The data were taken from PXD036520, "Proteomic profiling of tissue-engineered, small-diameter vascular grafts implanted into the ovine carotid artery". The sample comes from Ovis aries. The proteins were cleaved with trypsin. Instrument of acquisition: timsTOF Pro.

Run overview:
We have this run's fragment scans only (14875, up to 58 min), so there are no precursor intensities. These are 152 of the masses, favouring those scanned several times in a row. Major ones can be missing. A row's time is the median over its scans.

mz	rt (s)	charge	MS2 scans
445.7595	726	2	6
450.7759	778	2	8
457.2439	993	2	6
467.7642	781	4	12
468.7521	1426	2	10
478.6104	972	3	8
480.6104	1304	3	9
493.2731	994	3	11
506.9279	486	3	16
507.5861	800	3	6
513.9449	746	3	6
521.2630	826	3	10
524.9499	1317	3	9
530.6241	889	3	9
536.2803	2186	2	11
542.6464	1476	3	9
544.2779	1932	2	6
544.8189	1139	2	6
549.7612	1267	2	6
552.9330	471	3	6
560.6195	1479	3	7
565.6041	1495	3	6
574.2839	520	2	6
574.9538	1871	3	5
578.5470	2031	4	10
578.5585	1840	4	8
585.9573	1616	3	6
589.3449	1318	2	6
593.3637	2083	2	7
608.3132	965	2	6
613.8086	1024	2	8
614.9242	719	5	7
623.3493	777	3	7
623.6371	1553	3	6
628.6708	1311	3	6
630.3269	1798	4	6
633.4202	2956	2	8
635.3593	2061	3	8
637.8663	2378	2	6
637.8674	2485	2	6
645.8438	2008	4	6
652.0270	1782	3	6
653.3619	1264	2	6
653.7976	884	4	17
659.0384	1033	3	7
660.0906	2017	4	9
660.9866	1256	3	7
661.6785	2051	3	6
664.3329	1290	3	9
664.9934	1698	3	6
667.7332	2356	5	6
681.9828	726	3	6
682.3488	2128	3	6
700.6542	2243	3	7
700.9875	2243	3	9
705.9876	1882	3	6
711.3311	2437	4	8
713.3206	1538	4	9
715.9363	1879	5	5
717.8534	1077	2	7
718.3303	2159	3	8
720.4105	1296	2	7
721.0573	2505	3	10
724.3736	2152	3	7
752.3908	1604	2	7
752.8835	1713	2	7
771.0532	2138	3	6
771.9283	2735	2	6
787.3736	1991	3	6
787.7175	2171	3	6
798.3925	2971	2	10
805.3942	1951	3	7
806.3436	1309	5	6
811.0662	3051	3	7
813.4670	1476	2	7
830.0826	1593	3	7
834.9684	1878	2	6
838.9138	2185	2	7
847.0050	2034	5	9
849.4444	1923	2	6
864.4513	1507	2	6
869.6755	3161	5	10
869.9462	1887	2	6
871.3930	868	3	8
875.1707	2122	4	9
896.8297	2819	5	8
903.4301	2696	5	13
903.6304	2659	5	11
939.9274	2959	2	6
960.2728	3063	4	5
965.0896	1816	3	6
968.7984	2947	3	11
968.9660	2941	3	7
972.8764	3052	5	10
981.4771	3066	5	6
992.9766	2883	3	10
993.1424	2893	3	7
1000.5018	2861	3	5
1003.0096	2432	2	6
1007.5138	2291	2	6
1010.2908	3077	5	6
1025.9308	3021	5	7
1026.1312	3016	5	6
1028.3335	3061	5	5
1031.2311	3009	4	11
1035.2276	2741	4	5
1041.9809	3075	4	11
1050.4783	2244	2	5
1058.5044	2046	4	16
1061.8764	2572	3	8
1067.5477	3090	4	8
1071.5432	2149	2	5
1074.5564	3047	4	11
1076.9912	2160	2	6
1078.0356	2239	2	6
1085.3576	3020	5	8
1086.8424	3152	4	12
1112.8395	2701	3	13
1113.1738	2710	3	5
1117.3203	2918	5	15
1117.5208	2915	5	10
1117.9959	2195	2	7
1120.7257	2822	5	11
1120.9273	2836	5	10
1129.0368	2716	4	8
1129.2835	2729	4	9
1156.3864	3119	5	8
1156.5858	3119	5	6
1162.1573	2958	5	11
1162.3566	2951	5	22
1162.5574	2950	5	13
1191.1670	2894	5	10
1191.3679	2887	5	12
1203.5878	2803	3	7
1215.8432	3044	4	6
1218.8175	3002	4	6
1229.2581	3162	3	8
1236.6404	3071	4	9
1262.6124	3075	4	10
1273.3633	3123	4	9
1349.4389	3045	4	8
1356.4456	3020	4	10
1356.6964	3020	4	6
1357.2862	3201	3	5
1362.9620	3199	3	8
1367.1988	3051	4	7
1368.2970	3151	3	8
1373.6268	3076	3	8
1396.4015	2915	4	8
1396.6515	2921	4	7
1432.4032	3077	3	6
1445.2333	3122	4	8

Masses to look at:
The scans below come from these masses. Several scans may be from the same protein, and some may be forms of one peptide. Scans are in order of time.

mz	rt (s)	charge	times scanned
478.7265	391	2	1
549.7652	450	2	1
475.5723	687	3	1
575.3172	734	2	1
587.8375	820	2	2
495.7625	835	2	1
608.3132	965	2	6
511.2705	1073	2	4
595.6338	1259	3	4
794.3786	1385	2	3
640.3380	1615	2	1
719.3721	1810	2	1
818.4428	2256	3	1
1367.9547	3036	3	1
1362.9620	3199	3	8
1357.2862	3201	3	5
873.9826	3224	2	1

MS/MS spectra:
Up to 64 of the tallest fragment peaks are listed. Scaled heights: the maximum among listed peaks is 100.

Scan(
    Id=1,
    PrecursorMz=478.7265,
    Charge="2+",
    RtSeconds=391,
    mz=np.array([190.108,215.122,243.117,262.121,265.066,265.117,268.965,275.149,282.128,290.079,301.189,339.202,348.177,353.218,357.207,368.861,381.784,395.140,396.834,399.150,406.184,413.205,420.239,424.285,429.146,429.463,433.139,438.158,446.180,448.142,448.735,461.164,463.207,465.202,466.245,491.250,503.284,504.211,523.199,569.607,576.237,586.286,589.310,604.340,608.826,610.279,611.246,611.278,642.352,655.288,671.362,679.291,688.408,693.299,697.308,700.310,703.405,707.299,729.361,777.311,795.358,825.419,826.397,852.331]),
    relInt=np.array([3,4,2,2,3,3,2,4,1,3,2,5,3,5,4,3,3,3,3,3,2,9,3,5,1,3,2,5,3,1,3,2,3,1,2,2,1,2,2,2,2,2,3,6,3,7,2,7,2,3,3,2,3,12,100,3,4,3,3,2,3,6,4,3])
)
Suggested sequence: MKSFC(cam)QR
Probability correct: 98%
Fragment ions:
y5: 697.308
y6(2+): 413.205
y4: 610.279
internal SFC(cam): 395.140
y3-17: 446.180
y3: 463.207
y5-18: 679.291
b2-17: 243.117
internal SFC(cam)Q: 523.199

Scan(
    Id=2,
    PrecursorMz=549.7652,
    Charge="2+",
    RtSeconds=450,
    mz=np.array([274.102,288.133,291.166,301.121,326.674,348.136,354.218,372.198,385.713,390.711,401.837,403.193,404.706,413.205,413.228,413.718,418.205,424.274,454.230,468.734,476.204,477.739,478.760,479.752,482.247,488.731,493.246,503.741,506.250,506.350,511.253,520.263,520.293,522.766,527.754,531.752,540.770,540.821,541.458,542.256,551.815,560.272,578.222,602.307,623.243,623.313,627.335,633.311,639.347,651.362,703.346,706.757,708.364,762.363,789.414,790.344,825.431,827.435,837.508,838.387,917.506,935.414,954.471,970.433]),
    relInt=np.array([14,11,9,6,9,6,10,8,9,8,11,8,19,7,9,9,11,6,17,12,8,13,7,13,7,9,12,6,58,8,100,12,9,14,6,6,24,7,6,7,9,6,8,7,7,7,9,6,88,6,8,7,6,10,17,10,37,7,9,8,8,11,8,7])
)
Suggested sequence: SGEWKGYSGK
Probability correct: 99%
Fragment ions:
y5: 511.253
y6: 639.347
y9(2+): 506.250
y7: 825.431
y7-17(2+): 404.706
y4: 454.230
b3: 274.102
y8(2+): 477.739
y8-18(2+): 468.734
y5-18: 493.246
y3: 291.166
y8: 954.471

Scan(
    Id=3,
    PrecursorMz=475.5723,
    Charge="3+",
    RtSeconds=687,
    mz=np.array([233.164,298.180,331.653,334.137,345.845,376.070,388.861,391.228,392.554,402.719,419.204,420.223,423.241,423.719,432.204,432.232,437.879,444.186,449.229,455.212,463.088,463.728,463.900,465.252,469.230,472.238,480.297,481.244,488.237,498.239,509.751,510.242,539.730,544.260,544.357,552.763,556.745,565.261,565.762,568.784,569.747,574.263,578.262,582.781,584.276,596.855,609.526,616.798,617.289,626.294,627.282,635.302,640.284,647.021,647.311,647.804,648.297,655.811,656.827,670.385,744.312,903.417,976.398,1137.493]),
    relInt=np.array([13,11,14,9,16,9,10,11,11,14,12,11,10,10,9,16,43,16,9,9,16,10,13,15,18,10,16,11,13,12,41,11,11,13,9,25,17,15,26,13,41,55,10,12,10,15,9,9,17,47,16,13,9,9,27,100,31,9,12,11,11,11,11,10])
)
Suggested sequence: LFEGDRDRFNR
Probability correct: 90%
Fragment ions:
y10-17(2+): 647.804
y9-17(2+): 574.263
y10(3+): 437.879
y8-17(2+): 509.751
y10-18(2+): 647.311
b10-17(2+): 617.289
y6(2+): 432.232
internal GDRD: 444.186
b9(2+): 568.784
a2: 233.164
y3-17: 419.204
y9(2+): 582.781
y6-17(2+): 423.719
b10-18(2+): 616.798
internal FEG: 334.137

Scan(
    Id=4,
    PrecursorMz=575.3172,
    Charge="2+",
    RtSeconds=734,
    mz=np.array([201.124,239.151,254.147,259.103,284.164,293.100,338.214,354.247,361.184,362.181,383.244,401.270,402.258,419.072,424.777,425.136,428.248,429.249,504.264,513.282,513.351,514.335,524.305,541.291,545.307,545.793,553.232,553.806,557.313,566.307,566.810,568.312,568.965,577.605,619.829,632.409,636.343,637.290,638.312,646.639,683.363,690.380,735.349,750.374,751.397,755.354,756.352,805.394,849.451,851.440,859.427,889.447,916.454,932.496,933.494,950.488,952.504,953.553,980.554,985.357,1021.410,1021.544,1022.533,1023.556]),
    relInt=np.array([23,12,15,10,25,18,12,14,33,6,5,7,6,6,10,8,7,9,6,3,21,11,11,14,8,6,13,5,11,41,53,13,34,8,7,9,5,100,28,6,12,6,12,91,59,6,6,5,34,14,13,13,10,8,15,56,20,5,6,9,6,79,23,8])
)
Suggested sequence: KATVIFEGER
Probability correct: 99%
Fragment ions:
y5: 637.290
y6: 750.374
y9: 1021.544
y8: 950.488
precursor-17(2+): 566.810
precursor-18(2+): 566.307
y7: 849.451
y3: 361.184
b3-17: 284.164
internal TV: 201.124
y8-18: 932.496

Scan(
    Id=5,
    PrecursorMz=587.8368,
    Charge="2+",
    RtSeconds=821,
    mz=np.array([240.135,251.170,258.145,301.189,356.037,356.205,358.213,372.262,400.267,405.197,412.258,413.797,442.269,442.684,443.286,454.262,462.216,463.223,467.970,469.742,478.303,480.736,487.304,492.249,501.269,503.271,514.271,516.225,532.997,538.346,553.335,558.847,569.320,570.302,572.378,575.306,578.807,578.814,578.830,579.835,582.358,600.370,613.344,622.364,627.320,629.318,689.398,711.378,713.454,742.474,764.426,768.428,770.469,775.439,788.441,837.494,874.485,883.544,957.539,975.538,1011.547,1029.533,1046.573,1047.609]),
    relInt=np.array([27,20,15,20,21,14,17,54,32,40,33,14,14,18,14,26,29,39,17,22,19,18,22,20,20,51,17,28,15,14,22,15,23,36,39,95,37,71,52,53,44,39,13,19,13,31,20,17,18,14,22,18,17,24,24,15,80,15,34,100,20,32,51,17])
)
Suggested sequence: KATVSLLGEEK
Probability correct: 99%
Fragment ions:
y9: 975.538
y5: 575.306
y8: 874.485
precursor-18(2+): 578.830
y10: 1046.573
b6-18: 582.358
y3: 405.197
a6: 572.378
b6: 600.370
y9-18: 957.539
y10-17: 1029.533
y4: 462.216
b10-17: 1011.547
b3: 301.189
b7: 713.454
b8: 770.469
y2-18: 258.145

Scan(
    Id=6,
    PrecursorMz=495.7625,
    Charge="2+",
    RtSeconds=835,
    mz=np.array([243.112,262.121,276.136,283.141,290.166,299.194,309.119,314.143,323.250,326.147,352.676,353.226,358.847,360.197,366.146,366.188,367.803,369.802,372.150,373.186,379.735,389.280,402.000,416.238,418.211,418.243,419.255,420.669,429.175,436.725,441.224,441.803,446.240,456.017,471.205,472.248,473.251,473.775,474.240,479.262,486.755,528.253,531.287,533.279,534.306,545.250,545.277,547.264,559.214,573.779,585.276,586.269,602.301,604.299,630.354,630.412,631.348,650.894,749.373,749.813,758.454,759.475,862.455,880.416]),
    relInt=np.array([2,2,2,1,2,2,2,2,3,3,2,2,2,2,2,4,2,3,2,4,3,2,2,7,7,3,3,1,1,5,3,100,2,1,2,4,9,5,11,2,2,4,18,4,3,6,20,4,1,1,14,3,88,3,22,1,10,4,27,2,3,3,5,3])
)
Suggested sequence: GALFGANANR
Probability correct: 99%
Fragment ions:
y6: 602.301
y7: 749.373
y5: 545.277
y6-17: 585.276
y4: 474.240
y8: 862.455
y5-17: 528.253
a5: 418.243
b5: 446.240
internal GANA: 314.143
internal FGA: 276.136
y3: 360.197
precursor-18(2+): 486.755

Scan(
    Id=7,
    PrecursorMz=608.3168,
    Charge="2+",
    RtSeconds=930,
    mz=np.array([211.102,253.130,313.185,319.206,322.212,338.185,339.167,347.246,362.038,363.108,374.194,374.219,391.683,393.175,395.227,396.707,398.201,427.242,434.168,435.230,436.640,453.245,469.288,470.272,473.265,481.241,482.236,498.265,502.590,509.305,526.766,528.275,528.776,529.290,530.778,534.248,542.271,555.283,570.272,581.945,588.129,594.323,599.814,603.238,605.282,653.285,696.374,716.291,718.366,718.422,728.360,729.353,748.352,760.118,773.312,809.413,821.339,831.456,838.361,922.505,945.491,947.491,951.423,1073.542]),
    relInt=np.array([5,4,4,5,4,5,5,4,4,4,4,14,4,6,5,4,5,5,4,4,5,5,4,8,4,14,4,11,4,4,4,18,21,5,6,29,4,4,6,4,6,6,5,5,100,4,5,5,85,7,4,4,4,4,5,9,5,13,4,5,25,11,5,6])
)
Suggested sequence: AAQNLLAC(cam)GAAR
Probability correct: 99%
Fragment ions:
y6: 605.282
y7: 718.366
y5: 534.248
y9: 945.491
y10-17(2+): 528.776
y4: 374.219
b5-17: 481.241
y8: 831.456
b5: 498.265
a5: 470.272
y10: 1073.542
b6-17: 594.323
precursor-17(2+): 599.814
b3-18: 253.130

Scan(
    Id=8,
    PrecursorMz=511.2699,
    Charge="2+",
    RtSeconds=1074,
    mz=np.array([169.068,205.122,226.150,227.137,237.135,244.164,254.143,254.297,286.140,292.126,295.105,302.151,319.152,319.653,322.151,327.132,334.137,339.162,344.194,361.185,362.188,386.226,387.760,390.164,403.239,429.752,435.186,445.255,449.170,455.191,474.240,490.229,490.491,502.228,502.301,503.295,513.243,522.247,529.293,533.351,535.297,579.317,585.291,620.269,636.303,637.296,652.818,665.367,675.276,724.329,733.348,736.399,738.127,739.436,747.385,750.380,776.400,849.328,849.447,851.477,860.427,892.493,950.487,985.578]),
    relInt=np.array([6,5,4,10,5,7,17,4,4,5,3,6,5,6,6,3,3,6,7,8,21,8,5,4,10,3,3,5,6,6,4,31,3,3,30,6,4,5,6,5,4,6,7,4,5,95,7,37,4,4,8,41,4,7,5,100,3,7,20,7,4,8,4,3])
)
Compared with scan 4, this peptide measures about 128.09 Da lighter. The peaks in common include that scan's y3, y5, y6, y7 and y8.
Suggested sequence: ATVIFEGER
Probability correct: 99%
Fragment ions:
y6: 750.380
y5: 637.296
y4: 490.229
y7: 849.447
y3: 361.185
y6-17: 733.348
a3: 244.164
y5(2+): 319.152
y5-17: 620.269
y8: 950.487
Further peaks fit a co-eluting peptide: EGVAYVEVR [z=2] - b3 286.140, y4 502.301, y5 665.367, y6 736.399, y8 892.493

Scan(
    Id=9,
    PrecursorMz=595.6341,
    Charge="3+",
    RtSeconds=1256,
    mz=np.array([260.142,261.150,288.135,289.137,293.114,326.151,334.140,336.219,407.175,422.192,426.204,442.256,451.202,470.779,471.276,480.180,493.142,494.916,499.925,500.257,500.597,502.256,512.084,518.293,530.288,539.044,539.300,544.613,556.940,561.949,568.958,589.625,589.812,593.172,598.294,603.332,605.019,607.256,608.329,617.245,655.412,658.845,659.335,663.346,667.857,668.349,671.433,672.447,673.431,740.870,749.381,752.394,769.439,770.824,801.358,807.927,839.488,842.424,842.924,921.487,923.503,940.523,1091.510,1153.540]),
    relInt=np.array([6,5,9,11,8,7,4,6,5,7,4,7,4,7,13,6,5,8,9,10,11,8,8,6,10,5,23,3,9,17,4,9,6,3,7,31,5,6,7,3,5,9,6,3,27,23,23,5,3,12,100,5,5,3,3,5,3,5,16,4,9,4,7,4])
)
Suggested sequence: TWYEQHGPDLNLRR
Probability correct: 99%
Fragment ions:
y12(2+): 749.381
y10(2+): 603.332
y11(2+): 667.857
y5: 671.433
y9(2+): 539.300
y13(3+): 561.949
y12-17(2+): 740.870
y9-18(2+): 530.288
y12(3+) M+1: 500.257
y11-18(2+): 658.845
precursor-18(3+): 589.625
y12(3+): 499.925
y8-17: 923.503
b2: 288.135
internal YE: 293.114
y7(2+): 442.256
y8(2+): 470.779
internal WYEQ: 607.256
a2: 260.142
y11-17(2+): 659.335
y5(2+): 336.219
y6-17: 769.439
y13(2+): 842.424
b3: 451.202
y8: 940.523

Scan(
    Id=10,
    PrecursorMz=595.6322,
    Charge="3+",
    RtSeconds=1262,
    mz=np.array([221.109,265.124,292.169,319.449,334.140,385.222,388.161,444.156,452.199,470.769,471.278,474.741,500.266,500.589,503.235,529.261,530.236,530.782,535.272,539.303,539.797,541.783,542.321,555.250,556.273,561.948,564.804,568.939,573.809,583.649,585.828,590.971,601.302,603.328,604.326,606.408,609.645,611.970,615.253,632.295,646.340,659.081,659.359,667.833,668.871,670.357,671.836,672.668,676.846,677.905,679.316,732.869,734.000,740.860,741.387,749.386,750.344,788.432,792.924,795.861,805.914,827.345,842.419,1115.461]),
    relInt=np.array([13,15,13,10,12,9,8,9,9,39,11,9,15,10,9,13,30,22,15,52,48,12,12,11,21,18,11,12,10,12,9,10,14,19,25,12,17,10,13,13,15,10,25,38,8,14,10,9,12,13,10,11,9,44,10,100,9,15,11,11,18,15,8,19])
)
Same precursor as scan 9 and at about the same time. Recurring here: that scan's y8(2+), y9(2+), y10(2+), y12(2+), y13(2+) and y13(3+).
Suggested sequence: TWYEQHGPDLNLRR
Probability correct: 90%
Fragment ions:
y12(2+): 749.386
y9(2+): 539.303
y12-17(2+): 740.860
y8(2+): 470.769
y9-17(2+): 530.782
y10(2+): 603.328
y13(3+): 561.948
b6-18: 827.345
y6-17(2+): 385.222
y13(2+): 842.419

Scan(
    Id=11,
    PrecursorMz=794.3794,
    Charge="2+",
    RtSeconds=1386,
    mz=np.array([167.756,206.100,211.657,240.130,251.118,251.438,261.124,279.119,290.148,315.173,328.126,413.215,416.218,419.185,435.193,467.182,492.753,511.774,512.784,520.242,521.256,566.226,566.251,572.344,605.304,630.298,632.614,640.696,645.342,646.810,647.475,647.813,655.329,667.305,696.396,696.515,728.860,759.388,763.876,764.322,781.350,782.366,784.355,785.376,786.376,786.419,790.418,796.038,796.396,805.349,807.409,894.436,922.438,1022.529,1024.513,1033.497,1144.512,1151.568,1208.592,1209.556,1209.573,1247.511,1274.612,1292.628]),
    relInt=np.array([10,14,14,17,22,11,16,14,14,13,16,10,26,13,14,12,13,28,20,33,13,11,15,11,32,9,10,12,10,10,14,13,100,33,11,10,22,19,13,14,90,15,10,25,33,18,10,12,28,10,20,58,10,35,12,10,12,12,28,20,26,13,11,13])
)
Suggested sequence: MFTGEKINFTEDR
Probability correct: 99%
Fragment ions:
y11(2+): 655.329
y6: 781.350
y7: 894.436
y8: 1022.529
y4: 520.242
y5: 667.305
y8(2+): 511.774
y10: 1208.592
internal TGEK: 416.218
precursor-18(2+): 785.376
a2: 251.118
y12(2+): 728.860
b7: 807.409
y2: 290.148
y6-17: 764.322
b2: 279.119
y3: 419.185
y11-17: 1292.628
y9: 1151.568
b5: 566.226
y11-17(2+): 646.810

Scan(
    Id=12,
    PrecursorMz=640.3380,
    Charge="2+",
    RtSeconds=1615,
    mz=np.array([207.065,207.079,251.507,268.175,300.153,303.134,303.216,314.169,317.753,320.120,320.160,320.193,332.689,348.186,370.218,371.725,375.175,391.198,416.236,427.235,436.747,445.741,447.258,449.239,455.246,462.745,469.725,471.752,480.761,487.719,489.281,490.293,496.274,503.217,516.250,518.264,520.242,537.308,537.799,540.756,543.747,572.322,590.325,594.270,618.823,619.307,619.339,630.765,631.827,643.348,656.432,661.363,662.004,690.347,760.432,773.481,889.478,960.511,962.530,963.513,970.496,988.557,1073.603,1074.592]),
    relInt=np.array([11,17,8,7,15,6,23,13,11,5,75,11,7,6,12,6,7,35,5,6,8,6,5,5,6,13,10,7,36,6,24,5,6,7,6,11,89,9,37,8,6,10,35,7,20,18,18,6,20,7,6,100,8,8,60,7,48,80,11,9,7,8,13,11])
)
Suggested sequence: (carb)-YLAEVATGEKR
Probability correct: 85%
Fragment ions:
y6: 661.363
b4: 520.242
y9: 960.511
b2: 320.160
y7: 760.432
y8: 889.478
y9(2+): 480.761
y5: 590.325
b3: 391.198
y4: 489.281
y2: 303.216
precursor-17(2+): 631.827
b5: 619.307
b1: 207.079
internal LAE: 314.169
y10: 1073.603
y5-18: 572.322
y10(2+): 537.308
b6: 690.347
y9-18(2+): 471.752
y6-18: 643.348

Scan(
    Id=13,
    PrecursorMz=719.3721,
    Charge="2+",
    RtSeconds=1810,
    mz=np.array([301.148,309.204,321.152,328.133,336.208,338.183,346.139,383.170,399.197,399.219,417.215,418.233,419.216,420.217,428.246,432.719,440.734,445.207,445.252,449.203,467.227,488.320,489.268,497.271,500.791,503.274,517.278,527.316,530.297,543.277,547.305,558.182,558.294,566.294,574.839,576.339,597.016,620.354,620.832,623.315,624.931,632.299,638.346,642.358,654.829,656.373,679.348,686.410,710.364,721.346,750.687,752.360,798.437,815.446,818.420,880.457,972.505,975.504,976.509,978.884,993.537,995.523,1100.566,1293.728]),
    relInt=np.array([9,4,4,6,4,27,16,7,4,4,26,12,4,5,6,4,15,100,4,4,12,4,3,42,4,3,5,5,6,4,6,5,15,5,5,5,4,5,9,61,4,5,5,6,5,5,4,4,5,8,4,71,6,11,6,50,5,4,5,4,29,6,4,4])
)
Suggested sequence: (pyro)-QSFVLKEGVEYR
Probability correct: 99%
Fragment ions:
b4: 445.207
y6: 752.360
y5: 623.315
y7: 880.457
y8(2+): 497.271
y8: 993.537
y2: 338.183
a4: 417.215
b3: 346.139
y7(2+): 440.734
b5: 558.294
y3: 467.227
a5: 530.297
b3-18: 328.133
precursor-18(2+): 710.364
y4: 566.294
y8-17: 976.509
b7-18(2+): 399.219
y2-17: 321.152
internal GVEY: 449.203
internal FVLK: 488.320
b10: 1100.566

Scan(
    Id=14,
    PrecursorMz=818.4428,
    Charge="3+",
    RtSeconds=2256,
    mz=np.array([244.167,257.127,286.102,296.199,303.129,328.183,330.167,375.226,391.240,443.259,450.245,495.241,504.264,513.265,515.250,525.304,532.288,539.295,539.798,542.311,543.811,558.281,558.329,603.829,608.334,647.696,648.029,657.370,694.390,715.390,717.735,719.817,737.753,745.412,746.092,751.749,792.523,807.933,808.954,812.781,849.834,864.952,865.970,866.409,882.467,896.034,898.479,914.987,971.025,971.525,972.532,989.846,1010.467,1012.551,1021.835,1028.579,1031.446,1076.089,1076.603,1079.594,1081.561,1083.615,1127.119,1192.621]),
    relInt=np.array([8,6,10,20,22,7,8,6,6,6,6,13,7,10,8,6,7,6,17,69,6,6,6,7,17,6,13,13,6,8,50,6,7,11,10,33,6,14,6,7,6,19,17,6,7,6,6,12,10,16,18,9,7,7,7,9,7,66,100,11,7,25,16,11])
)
Suggested sequence: SNTPILVDGKDVMPEVNRVLEK
Probability correct: 60%
Fragment ions:
y9(2+): 542.311
y19(2+): 1076.089
y19(3+): 717.735
y9: 1083.615
b3: 303.129
y15(2+): 864.952
b6-18: 608.334
y17(2+) M+1: 971.525
y11(2+): 657.370
b3-17: 286.102
b5: 513.265
y17(2+): 971.025

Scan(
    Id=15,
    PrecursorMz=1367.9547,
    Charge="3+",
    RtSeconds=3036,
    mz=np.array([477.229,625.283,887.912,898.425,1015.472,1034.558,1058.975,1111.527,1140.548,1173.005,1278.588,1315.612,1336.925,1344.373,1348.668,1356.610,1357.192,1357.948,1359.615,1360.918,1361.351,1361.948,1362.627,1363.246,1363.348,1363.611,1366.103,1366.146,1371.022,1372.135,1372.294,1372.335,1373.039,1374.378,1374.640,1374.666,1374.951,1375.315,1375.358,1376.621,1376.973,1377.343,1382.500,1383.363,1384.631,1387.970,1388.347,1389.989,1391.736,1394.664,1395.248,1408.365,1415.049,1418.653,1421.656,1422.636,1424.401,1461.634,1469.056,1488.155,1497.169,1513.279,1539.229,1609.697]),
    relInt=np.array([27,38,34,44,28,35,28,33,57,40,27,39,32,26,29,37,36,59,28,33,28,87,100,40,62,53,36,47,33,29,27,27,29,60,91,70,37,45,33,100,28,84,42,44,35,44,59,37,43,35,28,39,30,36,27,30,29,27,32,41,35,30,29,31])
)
Suggested sequence: SLGQNPTEAELQDM(ox)INEVDADGNGTIDFPEFLTM(ox)MAR
Probability correct: 30%
Next best: SLGQNPTEAELQDM(ox)INEVDADGNGTIDFPEFLTMM(ox)AR, probability 30%
The peaks do not settle the modification site.
Fragment ions (best match):
precursor-18(3+): 1361.948
b11: 1140.548
b9: 898.425
y21(2+): 1173.005
y5: 625.283
y11-17: 1356.610
y9: 1111.527
y19(2+): 1058.975

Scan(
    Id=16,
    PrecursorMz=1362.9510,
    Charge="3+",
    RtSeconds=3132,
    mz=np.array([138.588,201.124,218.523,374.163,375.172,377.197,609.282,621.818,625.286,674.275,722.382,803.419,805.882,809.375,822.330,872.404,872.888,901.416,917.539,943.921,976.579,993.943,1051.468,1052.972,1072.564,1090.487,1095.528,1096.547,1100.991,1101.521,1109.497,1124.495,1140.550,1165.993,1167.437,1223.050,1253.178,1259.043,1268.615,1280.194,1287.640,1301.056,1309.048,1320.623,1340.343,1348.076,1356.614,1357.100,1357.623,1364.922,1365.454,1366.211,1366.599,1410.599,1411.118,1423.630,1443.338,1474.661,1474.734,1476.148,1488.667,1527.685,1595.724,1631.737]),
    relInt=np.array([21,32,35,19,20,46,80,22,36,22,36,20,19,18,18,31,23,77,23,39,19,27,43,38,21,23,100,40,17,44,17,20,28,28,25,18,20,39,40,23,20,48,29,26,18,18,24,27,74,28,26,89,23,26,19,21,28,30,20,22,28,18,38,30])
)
Suggested sequence: SLGQNPTEAELQDM(ox)INEVDADGN(deam)GTIDFPEFLTMMAR
Probability correct: 70%
Next best: SLGQNPTEAELQDM(ox)INEVDADGNGTIDFPEFLTMMAR via the M+1 peak, probability 5%
Deamidation and a 13C precursor both add about 1 Da.
Fragment ions (best match):
y9: 1095.528
y5: 609.282
y11: 1357.623
y3: 377.197
y19(2+): 1051.468
b12: 1268.615
y6: 722.382
b2: 201.124
y15(2+): 872.404
b11: 1140.550
y18(2+): 993.943
b13-17: 1366.599
y14-18(2+): 805.882
b8-18: 809.375
y20(2+): 1100.991

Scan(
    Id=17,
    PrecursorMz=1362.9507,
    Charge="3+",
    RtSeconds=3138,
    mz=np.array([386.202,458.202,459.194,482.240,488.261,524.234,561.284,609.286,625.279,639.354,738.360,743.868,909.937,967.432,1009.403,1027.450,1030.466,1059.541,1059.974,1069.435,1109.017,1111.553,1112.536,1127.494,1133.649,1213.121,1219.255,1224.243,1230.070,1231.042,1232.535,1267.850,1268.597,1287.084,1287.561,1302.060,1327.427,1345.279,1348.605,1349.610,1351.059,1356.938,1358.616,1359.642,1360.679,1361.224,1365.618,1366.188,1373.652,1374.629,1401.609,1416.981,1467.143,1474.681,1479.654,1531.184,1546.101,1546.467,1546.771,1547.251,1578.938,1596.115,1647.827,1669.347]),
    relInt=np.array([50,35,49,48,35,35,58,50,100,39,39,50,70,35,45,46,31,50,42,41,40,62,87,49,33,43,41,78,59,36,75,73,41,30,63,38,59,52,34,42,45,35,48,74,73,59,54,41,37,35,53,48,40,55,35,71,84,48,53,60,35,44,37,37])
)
Suggested sequence: SLGQNPTEAELQDMINEVDADGN(deam)GTIDFPEFLTMM(ox)AR
Probability correct: 30%
Next best: SLGQNPTEAELQDMINEVDADGN(deam)GTIDFPEFLTM(ox)MAR, probability 25%; SLGQNPTEAELQDMIN(deam)EVDADGNGTIDFPEFLTM(ox)MAR, probability 5%
The peaks do not settle the modification site.
Fragment ions (best match):
y5: 625.279
y5-64: 561.284
b13-18: 1365.618
y25-17(2+): 1401.609
y12(2+): 743.868
b4: 386.202
b5-18: 482.240
b10: 1027.450
b12: 1268.597
y20(2+): 1109.017
y6: 738.360
y4: 524.234
precursor-18(3+): 1356.938
y23(2+): 1287.084

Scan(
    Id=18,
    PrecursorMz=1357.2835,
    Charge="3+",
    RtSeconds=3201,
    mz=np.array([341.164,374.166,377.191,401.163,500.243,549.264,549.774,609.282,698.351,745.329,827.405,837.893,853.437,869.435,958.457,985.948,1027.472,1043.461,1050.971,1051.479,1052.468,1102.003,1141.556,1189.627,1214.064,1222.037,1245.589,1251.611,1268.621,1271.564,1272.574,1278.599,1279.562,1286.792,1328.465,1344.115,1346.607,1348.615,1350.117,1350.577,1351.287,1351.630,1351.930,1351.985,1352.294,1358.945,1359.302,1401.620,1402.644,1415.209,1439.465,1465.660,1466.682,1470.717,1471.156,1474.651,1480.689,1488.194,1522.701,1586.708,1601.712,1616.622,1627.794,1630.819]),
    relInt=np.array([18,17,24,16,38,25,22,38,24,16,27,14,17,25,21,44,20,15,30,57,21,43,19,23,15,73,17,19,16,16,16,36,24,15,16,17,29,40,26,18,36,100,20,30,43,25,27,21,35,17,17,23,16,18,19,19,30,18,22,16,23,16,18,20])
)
Suggested sequence: SLGQNPTEAELQDMINEVDADGNGTIDFPEFLTMMAR
Probability correct: 90%
Fragment ions:
precursor-17(3+): 1351.630
y22(2+): 1222.037
y19(2+) M+1: 1051.479
b5: 500.243
y5: 609.282
y23(2+): 1278.599
precursor-18(3+): 1351.287
y19(2+): 1050.971
b8: 827.405
y7: 869.435
y3: 377.191
b7: 698.351
y26(2+): 1465.660
y25(2+): 1401.620
b10: 1027.472
b15: 1627.794
y12: 1470.717
y24(2+): 1344.115
b12: 1268.621
y28(2+): 1586.708

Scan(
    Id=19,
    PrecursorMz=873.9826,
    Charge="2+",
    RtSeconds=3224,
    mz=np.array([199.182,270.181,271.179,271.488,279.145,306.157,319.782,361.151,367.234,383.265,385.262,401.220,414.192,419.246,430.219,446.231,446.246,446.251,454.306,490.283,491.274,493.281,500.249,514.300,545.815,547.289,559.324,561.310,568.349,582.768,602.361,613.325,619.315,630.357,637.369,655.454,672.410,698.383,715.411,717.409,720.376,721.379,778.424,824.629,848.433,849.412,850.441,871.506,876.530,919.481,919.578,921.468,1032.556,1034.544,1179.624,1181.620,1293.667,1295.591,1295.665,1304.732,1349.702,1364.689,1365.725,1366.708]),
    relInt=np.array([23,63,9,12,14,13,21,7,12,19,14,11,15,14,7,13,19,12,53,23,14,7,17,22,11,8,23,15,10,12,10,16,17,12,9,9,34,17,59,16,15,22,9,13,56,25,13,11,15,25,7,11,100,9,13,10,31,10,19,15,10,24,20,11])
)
Suggested sequence: (carb)-ILLANFLAQTEALMR
Probability correct: 90%
Fragment ions:
y9: 1032.556
b2: 270.181
b6: 715.411
y7: 848.433
b4: 454.306
y11: 1293.667
y8: 919.481
y12: 1364.689
y4: 490.283
b3: 383.265
b6-17: 698.383
y5: 619.315
y6: 720.376
y3: 419.246
y10: 1179.624
y2: 306.157
b5: 568.349

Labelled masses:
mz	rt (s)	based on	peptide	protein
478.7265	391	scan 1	MKSFC(cam)QR	GPI
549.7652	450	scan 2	SGEWKGYSGK	GPI
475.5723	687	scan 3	LFEGDRDRFNR	GPI
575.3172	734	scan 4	KATVIFEGER	Beta-2-glycoprotein 1 (A0A836CYT8)
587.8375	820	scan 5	KATVSLLGEEK	REEP5
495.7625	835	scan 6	GALFGANANR	Uncharacterized protein (A0A6P3EBD5)
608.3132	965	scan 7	AAQNLLAC(cam)GAAR	PGLYRP1
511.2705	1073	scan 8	ATVIFEGER	Beta-2-glycoprotein 1 (A0A836CYT8)
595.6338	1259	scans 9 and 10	TWYEQHGPDLNLRR	GPI
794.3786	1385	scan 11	MFTGEKINFTEDR	GPI
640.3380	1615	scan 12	(carb)-YLAEVATGEKR	14-3-3 domain-containing protein (A0A6P7DFS2)
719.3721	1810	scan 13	(pyro)-QSFVLKEGVEYR	Rho GDP-dissociation inhibitor 1 (A0A836A6A5)
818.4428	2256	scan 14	SNTPILVDGKDVMPEVNRVLEK (uncertain)	GPI, if the peptide is right
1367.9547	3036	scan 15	SLGQNPTEAELQDM(ox)INEVDADGNGTIDFPEFLTM(ox)MAR (only a guess)	CALM2, if the peptide is right
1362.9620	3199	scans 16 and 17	SLGQNPTEAELQDM(ox)INEVDADGN(deam)GTIDFPEFLTMMAR (uncertain)	CALM2, if the peptide is right
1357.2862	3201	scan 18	SLGQNPTEAELQDMINEVDADGNGTIDFPEFLTMMAR	CALM2
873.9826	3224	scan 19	(carb)-ILLANFLAQTEALMR	GPI

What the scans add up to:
- Scans 1, 2, 3, 9, 10, 11 and 19: 6 peptides of Glucose-6-phosphate isomerase (GPI, A0AC11BKA2). These scans cover residues 23-47, 92-104, 137-143, 146-155 and 432-446 of its 565 residues. Scan 14 may belong here too.
- Scans 4 and 8: 2 peptides of Beta-2-glycoprotein 1 (JEQ12_002363, A0A836CYT8). These scans cover residues 270-279 of its 345 residues.